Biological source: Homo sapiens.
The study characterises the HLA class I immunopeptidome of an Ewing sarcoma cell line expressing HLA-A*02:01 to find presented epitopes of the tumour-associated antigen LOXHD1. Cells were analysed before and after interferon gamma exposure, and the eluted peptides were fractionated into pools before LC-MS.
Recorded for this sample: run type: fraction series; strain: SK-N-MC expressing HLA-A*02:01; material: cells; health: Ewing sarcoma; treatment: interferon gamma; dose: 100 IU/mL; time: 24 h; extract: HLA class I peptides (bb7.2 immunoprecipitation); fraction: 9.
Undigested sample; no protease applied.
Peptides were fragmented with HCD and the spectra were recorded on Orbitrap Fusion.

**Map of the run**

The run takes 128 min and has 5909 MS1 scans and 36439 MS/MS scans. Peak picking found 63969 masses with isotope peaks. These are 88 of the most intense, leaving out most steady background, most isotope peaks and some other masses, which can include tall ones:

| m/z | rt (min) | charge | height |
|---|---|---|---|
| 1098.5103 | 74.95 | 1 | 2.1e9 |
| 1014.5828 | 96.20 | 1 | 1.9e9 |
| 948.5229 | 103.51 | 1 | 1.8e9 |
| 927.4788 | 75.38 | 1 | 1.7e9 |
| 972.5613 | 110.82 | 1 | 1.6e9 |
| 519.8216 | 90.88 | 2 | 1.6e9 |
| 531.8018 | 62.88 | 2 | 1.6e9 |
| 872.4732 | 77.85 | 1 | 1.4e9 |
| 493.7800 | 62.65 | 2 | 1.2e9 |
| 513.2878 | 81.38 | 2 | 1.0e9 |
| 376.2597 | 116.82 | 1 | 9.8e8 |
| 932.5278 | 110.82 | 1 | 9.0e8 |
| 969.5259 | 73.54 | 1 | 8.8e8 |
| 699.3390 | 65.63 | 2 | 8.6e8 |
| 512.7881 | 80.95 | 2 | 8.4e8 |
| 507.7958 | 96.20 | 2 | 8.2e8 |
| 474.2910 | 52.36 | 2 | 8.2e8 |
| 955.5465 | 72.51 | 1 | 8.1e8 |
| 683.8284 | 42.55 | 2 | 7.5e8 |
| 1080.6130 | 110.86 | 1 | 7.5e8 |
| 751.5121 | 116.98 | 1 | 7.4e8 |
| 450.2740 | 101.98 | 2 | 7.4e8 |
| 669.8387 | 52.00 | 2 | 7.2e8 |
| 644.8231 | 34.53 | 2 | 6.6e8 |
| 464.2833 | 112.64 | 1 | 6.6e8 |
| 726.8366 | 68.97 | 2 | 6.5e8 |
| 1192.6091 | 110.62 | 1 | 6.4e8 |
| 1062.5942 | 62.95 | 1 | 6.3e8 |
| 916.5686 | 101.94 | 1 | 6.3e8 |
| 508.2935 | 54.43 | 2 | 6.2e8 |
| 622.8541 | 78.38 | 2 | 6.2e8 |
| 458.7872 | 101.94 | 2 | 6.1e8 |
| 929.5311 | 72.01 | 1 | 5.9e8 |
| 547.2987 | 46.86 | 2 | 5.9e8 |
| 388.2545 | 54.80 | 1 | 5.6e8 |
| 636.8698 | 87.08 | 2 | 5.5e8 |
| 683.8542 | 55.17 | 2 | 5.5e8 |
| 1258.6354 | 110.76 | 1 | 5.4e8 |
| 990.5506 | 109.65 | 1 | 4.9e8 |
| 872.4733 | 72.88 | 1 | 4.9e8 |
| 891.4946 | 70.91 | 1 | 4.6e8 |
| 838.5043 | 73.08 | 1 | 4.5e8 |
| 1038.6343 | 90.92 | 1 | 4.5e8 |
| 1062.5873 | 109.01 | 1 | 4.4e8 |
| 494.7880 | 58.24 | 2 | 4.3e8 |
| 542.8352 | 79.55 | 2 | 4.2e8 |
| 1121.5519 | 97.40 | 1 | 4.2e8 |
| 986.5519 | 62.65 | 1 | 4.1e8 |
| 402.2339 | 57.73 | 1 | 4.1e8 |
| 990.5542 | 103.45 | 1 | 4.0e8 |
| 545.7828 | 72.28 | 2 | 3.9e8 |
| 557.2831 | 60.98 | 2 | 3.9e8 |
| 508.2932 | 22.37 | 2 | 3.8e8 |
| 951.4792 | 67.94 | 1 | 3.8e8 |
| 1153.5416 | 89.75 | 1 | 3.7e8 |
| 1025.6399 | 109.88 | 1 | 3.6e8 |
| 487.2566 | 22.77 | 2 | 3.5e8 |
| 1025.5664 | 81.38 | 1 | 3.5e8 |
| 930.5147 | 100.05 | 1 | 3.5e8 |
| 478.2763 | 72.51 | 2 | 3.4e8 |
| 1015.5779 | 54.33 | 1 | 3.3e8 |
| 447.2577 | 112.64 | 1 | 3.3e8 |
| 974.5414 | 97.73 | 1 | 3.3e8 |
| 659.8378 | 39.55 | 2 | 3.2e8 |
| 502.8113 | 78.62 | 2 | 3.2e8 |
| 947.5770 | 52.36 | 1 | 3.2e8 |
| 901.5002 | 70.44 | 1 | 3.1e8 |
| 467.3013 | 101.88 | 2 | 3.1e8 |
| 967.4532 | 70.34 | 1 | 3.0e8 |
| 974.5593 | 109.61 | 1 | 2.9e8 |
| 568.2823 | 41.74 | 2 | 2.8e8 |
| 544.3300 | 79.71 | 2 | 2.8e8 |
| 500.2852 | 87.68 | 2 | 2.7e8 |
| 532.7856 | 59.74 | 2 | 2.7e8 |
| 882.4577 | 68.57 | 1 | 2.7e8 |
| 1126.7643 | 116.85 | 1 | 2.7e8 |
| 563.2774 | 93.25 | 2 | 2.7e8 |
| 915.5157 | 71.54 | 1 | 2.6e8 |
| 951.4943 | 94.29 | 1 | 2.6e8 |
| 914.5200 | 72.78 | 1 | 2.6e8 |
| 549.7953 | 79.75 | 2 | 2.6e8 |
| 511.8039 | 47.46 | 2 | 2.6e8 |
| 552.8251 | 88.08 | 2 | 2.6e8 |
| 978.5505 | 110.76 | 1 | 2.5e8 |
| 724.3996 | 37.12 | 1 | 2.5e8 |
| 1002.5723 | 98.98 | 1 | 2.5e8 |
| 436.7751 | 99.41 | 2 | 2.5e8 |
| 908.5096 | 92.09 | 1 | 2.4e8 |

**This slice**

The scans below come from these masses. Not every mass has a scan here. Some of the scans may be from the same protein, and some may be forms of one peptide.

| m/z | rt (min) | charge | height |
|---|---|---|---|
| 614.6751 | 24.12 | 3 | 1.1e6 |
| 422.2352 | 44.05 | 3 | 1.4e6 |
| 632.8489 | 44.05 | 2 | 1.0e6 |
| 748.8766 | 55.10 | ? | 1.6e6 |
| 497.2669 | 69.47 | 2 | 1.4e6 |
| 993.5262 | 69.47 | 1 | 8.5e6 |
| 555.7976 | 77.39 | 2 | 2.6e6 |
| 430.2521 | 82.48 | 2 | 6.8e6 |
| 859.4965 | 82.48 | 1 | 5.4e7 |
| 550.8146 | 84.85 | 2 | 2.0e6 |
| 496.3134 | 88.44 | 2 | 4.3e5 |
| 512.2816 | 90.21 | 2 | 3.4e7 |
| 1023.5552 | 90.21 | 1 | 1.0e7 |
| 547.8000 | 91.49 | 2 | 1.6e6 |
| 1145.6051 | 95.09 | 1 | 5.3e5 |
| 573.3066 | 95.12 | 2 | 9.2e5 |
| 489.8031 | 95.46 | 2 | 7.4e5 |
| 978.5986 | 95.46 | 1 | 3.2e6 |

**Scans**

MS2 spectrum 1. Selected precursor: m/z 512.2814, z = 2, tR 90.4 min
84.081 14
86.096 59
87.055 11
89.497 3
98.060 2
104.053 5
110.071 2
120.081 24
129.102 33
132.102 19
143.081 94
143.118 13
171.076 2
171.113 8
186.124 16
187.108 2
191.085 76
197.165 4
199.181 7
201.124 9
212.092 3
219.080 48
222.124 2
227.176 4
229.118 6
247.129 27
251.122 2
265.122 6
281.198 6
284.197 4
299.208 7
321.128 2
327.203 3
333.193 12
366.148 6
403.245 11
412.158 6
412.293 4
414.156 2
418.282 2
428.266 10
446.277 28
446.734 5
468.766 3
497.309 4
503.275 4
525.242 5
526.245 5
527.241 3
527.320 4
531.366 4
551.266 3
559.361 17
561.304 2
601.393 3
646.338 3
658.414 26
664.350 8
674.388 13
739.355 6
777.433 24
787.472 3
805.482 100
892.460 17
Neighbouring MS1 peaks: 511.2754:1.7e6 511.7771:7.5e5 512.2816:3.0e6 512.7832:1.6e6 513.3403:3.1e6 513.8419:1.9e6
Peak labels: 805.482 -> y7, 191.085 -> a2, 86.096 -> Imm-L/I, 219.080 -> b2, 446.277 -> int. FGKL, 247.129 -> y2, 658.414 -> y6, 120.081 -> Imm-F, 777.433 -> b7, 132.102 -> y1, 892.460 -> b8, 186.124 -> int. GK, 84.081 -> Imm-K-NH3, 333.193 -> int. FGK, 403.245 -> y7^2, 664.350 -> b6, 199.181 -> int. LI-CO, 299.208 -> int. GKL, 366.148 -> b3, 229.118 -> y2-H2O, 104.053 -> Imm-M, 446.734 -> b8^2, 503.275 -> prec-H2O^2, 227.176 -> int. LI, 412.293 -> int. GKLI, 601.393 -> y5, 468.766 -> y8^2, 551.266 -> b5, 646.338 -> b6-H2O, 787.472 -> y7-H2O
Top hit: SMFGKLIDL, 0.99
Protein: Integrator complex subunit 14 (INTS14, Q96SY0)

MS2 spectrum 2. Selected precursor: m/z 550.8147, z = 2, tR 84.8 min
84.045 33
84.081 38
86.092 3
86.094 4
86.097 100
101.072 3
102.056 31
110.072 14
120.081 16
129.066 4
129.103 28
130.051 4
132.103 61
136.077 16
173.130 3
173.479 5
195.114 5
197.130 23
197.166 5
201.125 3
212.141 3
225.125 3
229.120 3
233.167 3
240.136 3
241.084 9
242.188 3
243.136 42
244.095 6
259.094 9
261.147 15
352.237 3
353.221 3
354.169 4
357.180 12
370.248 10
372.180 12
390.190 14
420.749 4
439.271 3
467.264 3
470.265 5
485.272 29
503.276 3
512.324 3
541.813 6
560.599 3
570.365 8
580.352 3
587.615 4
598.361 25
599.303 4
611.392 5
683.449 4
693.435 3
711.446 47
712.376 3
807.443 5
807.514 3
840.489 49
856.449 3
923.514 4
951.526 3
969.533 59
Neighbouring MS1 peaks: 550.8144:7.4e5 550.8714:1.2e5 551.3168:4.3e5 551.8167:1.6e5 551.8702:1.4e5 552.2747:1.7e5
Peak labels: 86.097 -> Imm-L/I, 132.103 -> y1, 969.533 -> b8, 840.489 -> b7, 711.446 -> b6, 243.136 -> y2-H2O, 84.081 -> Imm-K-NH3, 84.045 -> Imm-E-H2O, 102.056 -> Imm-E, 485.272 -> b4, 598.361 -> b5, 261.147 -> y2, 390.190 -> y3, 372.180 -> y3-H2O, 357.180 -> int. QDI, 370.248 -> b3, 241.084 -> int. EE-H2O, 259.094 -> int. EE, 570.365 -> a5, 244.095 -> int. QD, 541.813 -> prec-H2O^2, 470.265 -> int. QDIL, 683.449 -> a6, 420.749 -> b7^2, 101.072 -> Imm-Q, 242.188 -> b2, 503.276 -> y4, 353.221 -> b3-NH3, 352.237 -> b3-H2O, 693.435 -> b6-H2O, 229.120 -> int. DI, 201.125 -> int. DI-CO, 467.264 -> b4-H2O, 951.526 -> b8-H2O, 580.352 -> b5-H2O
Top hit: LKQDILEEI, 0.50 or KLQDLIEEI, 0.35

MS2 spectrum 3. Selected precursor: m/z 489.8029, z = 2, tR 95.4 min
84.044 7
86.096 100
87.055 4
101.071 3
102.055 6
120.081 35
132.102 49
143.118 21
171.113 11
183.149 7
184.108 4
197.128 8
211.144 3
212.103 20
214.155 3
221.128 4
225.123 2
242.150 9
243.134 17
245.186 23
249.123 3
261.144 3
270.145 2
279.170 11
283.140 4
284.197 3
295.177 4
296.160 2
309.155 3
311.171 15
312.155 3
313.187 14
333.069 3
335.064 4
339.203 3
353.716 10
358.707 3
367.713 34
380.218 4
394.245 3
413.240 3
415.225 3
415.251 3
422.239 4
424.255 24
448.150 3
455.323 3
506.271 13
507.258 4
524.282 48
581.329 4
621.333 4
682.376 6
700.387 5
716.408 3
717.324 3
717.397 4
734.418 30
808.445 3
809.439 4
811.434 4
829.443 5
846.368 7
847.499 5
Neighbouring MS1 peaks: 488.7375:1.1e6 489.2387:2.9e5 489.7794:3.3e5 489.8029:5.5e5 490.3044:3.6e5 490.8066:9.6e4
Peak labels: 86.096 -> Imm-L/I, 132.102 -> y1, 524.282 -> b5, 734.418 -> b7, 245.186 -> y2, 212.103 -> int. PN, 313.187 -> b3, 506.271 -> b5-H2O, 242.150 -> b2, 84.044 -> Imm-Q-NH3, 183.149 -> int. PL-CO, 847.499 -> b8, 283.140 -> int. APN, 422.239 -> int. PNPL, 717.397 -> b7-NH3, 621.333 -> b6, 184.108 -> int. PN-CO, 295.177 -> b3-H2O, 507.258 -> b5-NH3, 87.055 -> Imm-N, 211.144 -> int. PL, 455.323 -> y4, 309.155 -> int. PNP, 101.071 -> a1, 214.155 -> a2, 716.408 -> b7-H2O, 225.123 -> b2-NH3, 296.160 -> b3-NH3
Top hit: QLAPNPLLL, 0.99
Protein: Histone-lysine N-methyltransferase ASH1L (ASH1L, Q9NR48)
Likely interfering peptide: AVIESVTFL (2+), giving 171.113 -> b2, 279.170 -> y2, 284.197 -> b3, 380.218 -> y3, 413.240 -> b4, 700.387 -> b7, 808.445 -> y7

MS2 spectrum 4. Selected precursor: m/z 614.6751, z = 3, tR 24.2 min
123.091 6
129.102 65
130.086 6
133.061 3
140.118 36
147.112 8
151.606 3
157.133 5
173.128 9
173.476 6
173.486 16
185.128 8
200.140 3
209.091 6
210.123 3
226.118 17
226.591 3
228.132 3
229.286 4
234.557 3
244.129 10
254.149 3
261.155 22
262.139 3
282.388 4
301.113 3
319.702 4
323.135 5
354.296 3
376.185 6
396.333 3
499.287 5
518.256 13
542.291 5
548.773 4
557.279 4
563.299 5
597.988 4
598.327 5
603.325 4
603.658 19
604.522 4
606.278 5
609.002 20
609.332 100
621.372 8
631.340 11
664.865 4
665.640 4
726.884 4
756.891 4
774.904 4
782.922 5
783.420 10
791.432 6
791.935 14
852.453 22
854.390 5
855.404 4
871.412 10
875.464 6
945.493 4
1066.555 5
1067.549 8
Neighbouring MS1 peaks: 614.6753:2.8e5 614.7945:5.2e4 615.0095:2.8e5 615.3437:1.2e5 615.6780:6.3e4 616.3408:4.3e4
Peak labels: none
Top hit: no confident match

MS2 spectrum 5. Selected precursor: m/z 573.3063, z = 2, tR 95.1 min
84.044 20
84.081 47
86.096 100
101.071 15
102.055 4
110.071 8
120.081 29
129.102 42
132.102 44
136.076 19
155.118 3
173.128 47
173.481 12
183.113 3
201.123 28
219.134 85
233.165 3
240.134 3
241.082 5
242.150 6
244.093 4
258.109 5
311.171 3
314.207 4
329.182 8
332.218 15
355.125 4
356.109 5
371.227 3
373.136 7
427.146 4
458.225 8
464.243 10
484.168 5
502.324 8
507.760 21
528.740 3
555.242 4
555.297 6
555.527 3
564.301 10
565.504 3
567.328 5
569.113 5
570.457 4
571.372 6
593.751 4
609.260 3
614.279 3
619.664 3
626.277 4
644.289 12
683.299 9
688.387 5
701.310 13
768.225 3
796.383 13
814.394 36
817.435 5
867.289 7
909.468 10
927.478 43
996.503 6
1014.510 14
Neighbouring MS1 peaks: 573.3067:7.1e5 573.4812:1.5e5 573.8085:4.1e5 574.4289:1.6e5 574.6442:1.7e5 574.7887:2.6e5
Peak labels: 86.096 -> Imm-L/I, 219.134 -> y2, 173.128 -> a2, 132.102 -> y1, 927.478 -> b9, 814.394 -> b8, 201.123 -> b2, 84.044 -> Imm-E-H2O, 332.218 -> y3, 101.071 -> Imm-Q, 1014.510 -> b10, 701.310 -> b7, 796.383 -> b8-H2O, 644.289 -> b6, 909.468 -> b9-H2O, 564.301 -> prec-H2O^2, 683.299 -> b7-H2O, 458.225 -> b4, 502.324 -> y5, 329.182 -> b3, 373.136 -> int. QED, 242.150 -> int. LQ, 996.503 -> b10-H2O, 688.387 -> y7, 258.109 -> int. QE, 817.435 -> y8, 102.055 -> Imm-E, 355.125 -> int. QED-H2O, 626.277 -> b6-H2O, 314.207 -> y3-H2O, 555.242 -> b5-H2O, 244.093 -> int. DAG, 183.113 -> b2-H2O, 311.171 -> b3-H2O, 371.227 -> int. GLLS
Top hit: SLQEDAGLLSL, 0.99
Protein: AP-4 complex accessory subunit RUSC1 (RUSC1, Q9BVN2)

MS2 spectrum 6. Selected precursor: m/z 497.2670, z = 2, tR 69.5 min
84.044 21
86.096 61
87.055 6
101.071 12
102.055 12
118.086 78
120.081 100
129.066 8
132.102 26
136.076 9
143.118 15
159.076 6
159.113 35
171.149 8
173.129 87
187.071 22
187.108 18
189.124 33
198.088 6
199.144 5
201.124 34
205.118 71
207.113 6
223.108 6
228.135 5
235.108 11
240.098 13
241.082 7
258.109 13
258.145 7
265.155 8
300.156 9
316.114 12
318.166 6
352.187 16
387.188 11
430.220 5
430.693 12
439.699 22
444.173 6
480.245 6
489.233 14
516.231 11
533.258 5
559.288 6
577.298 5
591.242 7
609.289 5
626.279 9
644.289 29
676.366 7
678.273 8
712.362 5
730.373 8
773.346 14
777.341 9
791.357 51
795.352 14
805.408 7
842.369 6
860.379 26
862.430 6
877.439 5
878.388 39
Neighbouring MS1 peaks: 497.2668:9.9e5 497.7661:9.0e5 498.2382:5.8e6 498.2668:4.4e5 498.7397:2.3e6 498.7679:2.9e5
Peak labels: 86.096 -> Imm-L/I, 189.124 -> y2, 132.102 -> y1, 84.044 -> Imm-E-H2O, 101.071 -> Imm-Q, 102.055 -> Imm-E, 300.156 -> y3-H2O, 136.076 -> Imm-Y, 171.149 -> a2, 805.408 -> b7, 676.366 -> b6, 318.166 -> y3, 862.430 -> b8, 559.288 -> b5-H2O, 199.144 -> b2, 577.298 -> b5
Top hit: VVQSYVEGL, 0.98
Protein: 5'-3' exoribonuclease 2 (XRN2, Q9H0D6)
Likely interfering peptide: SLGEEQFSV (2+), giving 118.086 -> y1, 201.124 -> b2, 205.118 -> y2, 258.145 -> b3, 352.187 -> y3, 387.188 -> b4, 480.245 -> y4, 516.231 -> b5, 609.289 -> y5, 644.289 -> b6, 791.357 -> b7, 795.352 -> y7, 878.388 -> b8

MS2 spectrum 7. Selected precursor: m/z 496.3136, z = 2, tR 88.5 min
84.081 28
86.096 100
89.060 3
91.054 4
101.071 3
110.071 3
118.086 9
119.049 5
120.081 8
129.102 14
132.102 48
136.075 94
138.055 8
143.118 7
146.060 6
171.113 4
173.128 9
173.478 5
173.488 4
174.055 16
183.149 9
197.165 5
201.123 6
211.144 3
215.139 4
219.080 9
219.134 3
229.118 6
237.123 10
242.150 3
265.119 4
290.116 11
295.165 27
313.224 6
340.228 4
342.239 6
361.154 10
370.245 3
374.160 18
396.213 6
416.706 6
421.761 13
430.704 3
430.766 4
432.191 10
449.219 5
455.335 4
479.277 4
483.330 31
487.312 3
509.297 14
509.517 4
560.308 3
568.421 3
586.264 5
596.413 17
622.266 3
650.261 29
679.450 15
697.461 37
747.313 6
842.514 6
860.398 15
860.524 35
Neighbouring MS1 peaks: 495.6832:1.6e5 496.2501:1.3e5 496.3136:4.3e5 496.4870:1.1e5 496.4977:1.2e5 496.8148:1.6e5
Peak labels: 86.096 -> Imm-L/I, 136.075 -> Imm-Y, 132.102 -> y1, 697.461 -> b7, 860.524 -> b8, 483.330 -> b5, 84.081 -> Imm-K-NH3, 295.165 -> y2, 596.413 -> b6, 679.450 -> b7-H2O, 509.297 -> y4, 421.761 -> b8-H2O^2, 237.123 -> int. TY-CO, 143.118 -> int. LG-CO, 313.224 -> b3, 396.213 -> y3, 842.514 -> b8-H2O, 455.335 -> a5, 215.139 -> int. LT, 340.228 -> b7-H2O^2, 171.113 -> int. LG, 430.766 -> b8^2, 265.119 -> int. TY, 568.421 -> a6, 242.150 -> int. ALG, 370.245 -> b4, 487.312 -> prec-H2O^2
Top hit: KALGILTYL, 0.99
Protein: Leukocyte receptor cluster member 1 (LENG1, Q96BZ8)

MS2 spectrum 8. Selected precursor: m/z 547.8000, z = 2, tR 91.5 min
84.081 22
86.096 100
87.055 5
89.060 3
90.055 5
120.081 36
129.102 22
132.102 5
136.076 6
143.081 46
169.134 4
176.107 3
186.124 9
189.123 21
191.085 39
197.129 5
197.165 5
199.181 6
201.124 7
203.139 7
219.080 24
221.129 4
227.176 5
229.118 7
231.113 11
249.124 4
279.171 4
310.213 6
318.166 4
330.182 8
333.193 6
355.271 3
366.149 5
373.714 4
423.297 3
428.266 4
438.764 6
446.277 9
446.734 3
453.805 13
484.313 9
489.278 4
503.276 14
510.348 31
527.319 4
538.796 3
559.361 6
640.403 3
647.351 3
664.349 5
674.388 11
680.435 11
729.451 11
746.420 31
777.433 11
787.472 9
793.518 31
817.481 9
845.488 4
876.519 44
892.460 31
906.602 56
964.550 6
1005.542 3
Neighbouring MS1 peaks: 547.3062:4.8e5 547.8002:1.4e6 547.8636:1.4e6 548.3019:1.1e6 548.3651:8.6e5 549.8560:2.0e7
Against scan 1, this peptide measures about 71.04 Da heavier. The peaks in common include scan 1's b2, b3, b6, b7, b8 and b8^2. Shifted by that mass, divided by the ion's charge: that scan's y1 to 203.139 (y2 here), y2 to 318.166 (y3 here), y6 to 729.451 (y7 here), y7 to 876.519 (y8 here), y7^2 to 438.764 (y8^2 here).
Peak labels: 86.096 -> Imm-L/I, 876.519 -> y8, 191.085 -> a2, 120.081 -> Imm-F, 892.460 -> b8, 219.080 -> b2, 84.081 -> Imm-K-NH3, 503.276 -> b9^2, 729.451 -> y7, 777.433 -> b7, 186.124 -> int. GK, 446.277 -> int. FGKL, 201.124 -> int. ID-CO, 203.139 -> y2, 229.118 -> int. ID, 438.764 -> y8^2, 199.181 -> int. LI-CO, 333.193 -> int. FGK, 664.349 -> b6, 90.055 -> y1, 227.176 -> int. LI, 366.149 -> b3, 318.166 -> y3, 538.796 -> prec-H2O^2, 446.734 -> b8^2, 1005.542 -> b9, 355.271 -> int. KLI
Top hit: SMFGKLIDLA, 0.99
Protein: Integrator complex subunit 14 (INTS14, Q96SY0)

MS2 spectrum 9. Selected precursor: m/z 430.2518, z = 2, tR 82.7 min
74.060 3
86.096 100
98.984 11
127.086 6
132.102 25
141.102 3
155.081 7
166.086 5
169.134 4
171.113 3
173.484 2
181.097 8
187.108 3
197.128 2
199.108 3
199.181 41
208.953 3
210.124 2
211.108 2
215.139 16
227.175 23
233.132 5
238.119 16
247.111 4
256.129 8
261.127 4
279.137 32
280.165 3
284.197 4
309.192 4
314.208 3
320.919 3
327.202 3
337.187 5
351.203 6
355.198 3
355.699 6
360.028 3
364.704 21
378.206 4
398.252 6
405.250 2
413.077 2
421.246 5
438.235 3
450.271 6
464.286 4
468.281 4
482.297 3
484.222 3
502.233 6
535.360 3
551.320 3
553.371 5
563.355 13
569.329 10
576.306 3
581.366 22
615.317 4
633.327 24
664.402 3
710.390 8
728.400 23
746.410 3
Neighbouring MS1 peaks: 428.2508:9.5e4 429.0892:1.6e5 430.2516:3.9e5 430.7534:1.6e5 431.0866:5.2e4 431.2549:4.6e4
Peak labels: 86.096 -> Imm-L/I, 199.181 -> a2, 279.137 -> y2, 132.102 -> y1, 633.327 -> y6, 728.400 -> b7, 227.175 -> b2, 581.366 -> b6, 238.119 -> int. GPT-H2O, 215.139 -> y2-CH4SO, 563.355 -> b6-H2O, 569.329 -> y6-CH4SO, 181.097 -> int. PT-H2O, 710.390 -> b7-H2O, 256.129 -> int. GPT, 155.081 -> int. GP, 127.086 -> int. GP-CO, 398.252 -> prec-CH4SO^2, 421.246 -> prec-H2O^2, 553.371 -> a6, 261.127 -> y2-H2O, 464.286 -> b5-H2O, 378.206 -> y3, 247.111 -> int. VM(+15.99), 615.317 -> y6-H2O, 284.197 -> b3, 482.297 -> b5, 199.108 -> int. PT, 314.208 -> y3-CH4SO, 576.306 -> y5, 355.198 -> int. GPTV, 74.060 -> Imm-T, 171.113 -> int. LG, 664.402 -> b7-CH4SO, 746.410 -> y7
Top hit: LLGPTVM(+15.99)L, 0.99
Protein: Protein KRI1 homolog (KRI1, Q8N9T8)

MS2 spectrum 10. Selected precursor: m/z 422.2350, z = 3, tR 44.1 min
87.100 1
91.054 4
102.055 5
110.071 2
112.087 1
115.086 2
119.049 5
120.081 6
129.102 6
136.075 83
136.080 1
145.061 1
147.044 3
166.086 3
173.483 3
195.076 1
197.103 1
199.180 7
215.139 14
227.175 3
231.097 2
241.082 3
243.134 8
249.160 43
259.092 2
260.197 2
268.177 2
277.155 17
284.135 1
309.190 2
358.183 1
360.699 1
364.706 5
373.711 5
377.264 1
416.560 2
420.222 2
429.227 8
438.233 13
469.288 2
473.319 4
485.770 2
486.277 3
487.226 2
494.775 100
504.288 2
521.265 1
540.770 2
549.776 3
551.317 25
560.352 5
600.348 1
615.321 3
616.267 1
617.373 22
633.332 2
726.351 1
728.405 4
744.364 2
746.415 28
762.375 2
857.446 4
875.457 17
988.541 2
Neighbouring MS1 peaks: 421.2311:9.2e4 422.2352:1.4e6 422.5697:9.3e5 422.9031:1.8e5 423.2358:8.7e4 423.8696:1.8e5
Peak labels: 494.775 -> y9^2, 136.075 -> Imm-Y, 249.160 -> a2, 746.415 -> y7, 551.317 -> y10^2, 617.373 -> y6, 875.457 -> y8, 277.155 -> b2, 215.139 -> int. LE-CO, 438.233 -> y8^2, 243.134 -> int. LE, 429.227 -> y8-H2O^2, 199.180 -> int. LL-CO, 373.711 -> y7^2, 102.055 -> Imm-E, 364.706 -> y7-H2O^2, 560.352 -> y5, 728.405 -> y7-H2O, 857.446 -> y8-H2O, 473.319 -> y4, 227.175 -> int. LL, 241.082 -> int. EE-H2O, 309.190 -> y6^2, 416.560 -> prec-NH3^3, 260.197 -> y2, 231.097 -> int. EE-CO, 259.092 -> int. EE, 485.770 -> y9-H2O^2, 988.541 -> y9, 358.183 -> int. GSGR, 112.087 -> Imm-R-NH3, 145.061 -> int. GS, 600.348 -> y6-NH3
Top hit: YLLEEGSGRKL, 0.99
Protein: Histone-lysine N-methyltransferase ASH1L (ASH1L, Q9NR48)

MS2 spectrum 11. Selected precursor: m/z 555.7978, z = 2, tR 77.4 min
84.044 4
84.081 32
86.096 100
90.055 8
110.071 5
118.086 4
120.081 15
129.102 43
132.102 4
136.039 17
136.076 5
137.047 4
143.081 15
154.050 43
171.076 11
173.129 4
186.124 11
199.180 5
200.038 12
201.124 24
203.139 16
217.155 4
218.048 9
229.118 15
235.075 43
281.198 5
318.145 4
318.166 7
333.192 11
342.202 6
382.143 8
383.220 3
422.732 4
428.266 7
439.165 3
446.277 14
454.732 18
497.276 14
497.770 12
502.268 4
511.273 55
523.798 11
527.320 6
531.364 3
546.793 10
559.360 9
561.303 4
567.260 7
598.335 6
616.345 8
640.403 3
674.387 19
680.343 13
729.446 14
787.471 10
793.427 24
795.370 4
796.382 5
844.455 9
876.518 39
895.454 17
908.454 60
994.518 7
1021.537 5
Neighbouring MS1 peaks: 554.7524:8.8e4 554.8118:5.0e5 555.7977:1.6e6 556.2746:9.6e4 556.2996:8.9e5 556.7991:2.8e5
Compared with scan 8, the neutral mass is about 16.00 Da heavier. Recurring here: that scan's y1, y2, y3, y7 and y8. Moved by the same mass: scan 8's b2 to 235.075, b3 to 382.143, b6 to 680.343, b7 to 793.427, b8 to 908.454.
Peak labels: 86.096 -> Imm-L/I, 908.454 -> b8, 511.273 -> b9^2, 235.075 -> b2, 876.518 -> y8, 84.081 -> Imm-K-NH3, 201.124 -> int. ID-CO, 793.427 -> b7, 454.732 -> b8^2, 203.139 -> y2, 229.118 -> int. ID, 120.081 -> Imm-F, 729.446 -> y7, 446.277 -> int. FGKL, 680.343 -> b6, 186.124 -> int. GK, 523.798 -> prec-CH4SO^2, 171.076 -> b2-CH4SO, 333.192 -> int. FGK, 546.793 -> prec-H2O^2, 844.455 -> b8-CH4SO, 90.055 -> y1, 382.143 -> b3, 616.345 -> b6-CH4SO, 318.166 -> y3, 567.260 -> b5, 342.202 -> int. LID, 1021.537 -> b9, 318.145 -> b3-CH4SO, 502.268 -> b9-H2O^2, 439.165 -> b4
Top hit: SM(+15.99)FGKLIDLA, 0.99
Protein: Integrator complex subunit 14 (INTS14, Q96SY0)

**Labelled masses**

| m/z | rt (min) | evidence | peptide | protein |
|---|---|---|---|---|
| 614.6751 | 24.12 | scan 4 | not assigned | - |
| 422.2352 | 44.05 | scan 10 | YLLEEGSGRKL | ASH1L |
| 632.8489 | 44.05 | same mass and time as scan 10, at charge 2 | YLLEEGSGRKL | ASH1L |
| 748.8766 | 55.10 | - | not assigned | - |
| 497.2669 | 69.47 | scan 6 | VVQSYVEGL | XRN2 |
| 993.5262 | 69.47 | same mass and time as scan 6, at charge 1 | VVQSYVEGL | XRN2 |
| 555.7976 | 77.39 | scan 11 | SM(+15.99)FGKLIDLA | INTS14 |
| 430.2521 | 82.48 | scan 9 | LLGPTVM(+15.99)L | KRI1 |
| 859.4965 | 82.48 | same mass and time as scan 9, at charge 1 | LLGPTVM(+15.99)L | KRI1 |
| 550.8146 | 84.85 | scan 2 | LKQDILEEI (uncertain) | - |
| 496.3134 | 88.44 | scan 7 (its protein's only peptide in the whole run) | KALGILTYL | LENG1 (rests on one peptide) |
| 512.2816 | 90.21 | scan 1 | SMFGKLIDL | INTS14 |
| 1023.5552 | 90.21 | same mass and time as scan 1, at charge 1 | SMFGKLIDL | INTS14 |
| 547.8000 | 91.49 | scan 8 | SMFGKLIDLA | INTS14 |
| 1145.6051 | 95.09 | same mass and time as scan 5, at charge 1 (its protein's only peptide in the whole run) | SLQEDAGLLSL | RUSC1 (rests on one peptide) |
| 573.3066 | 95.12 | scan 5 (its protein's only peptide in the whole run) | SLQEDAGLLSL | RUSC1 (rests on one peptide) |
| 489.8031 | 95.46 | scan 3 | QLAPNPLLL | ASH1L |
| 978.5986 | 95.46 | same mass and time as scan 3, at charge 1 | QLAPNPLLL | ASH1L |

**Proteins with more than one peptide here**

- Scans 1, 8 and 11: 2 peptides of Integrator complex subunit 14 (INTS14, Q96SY0). These scans cover residues 199-208 of its 518 residues.
- Scans 3 and 10: 2 peptides of Histone-lysine N-methyltransferase ASH1L (ASH1L, Q9NR48). These scans cover residues 577-585 and 2945-2955 of its 2969 residues.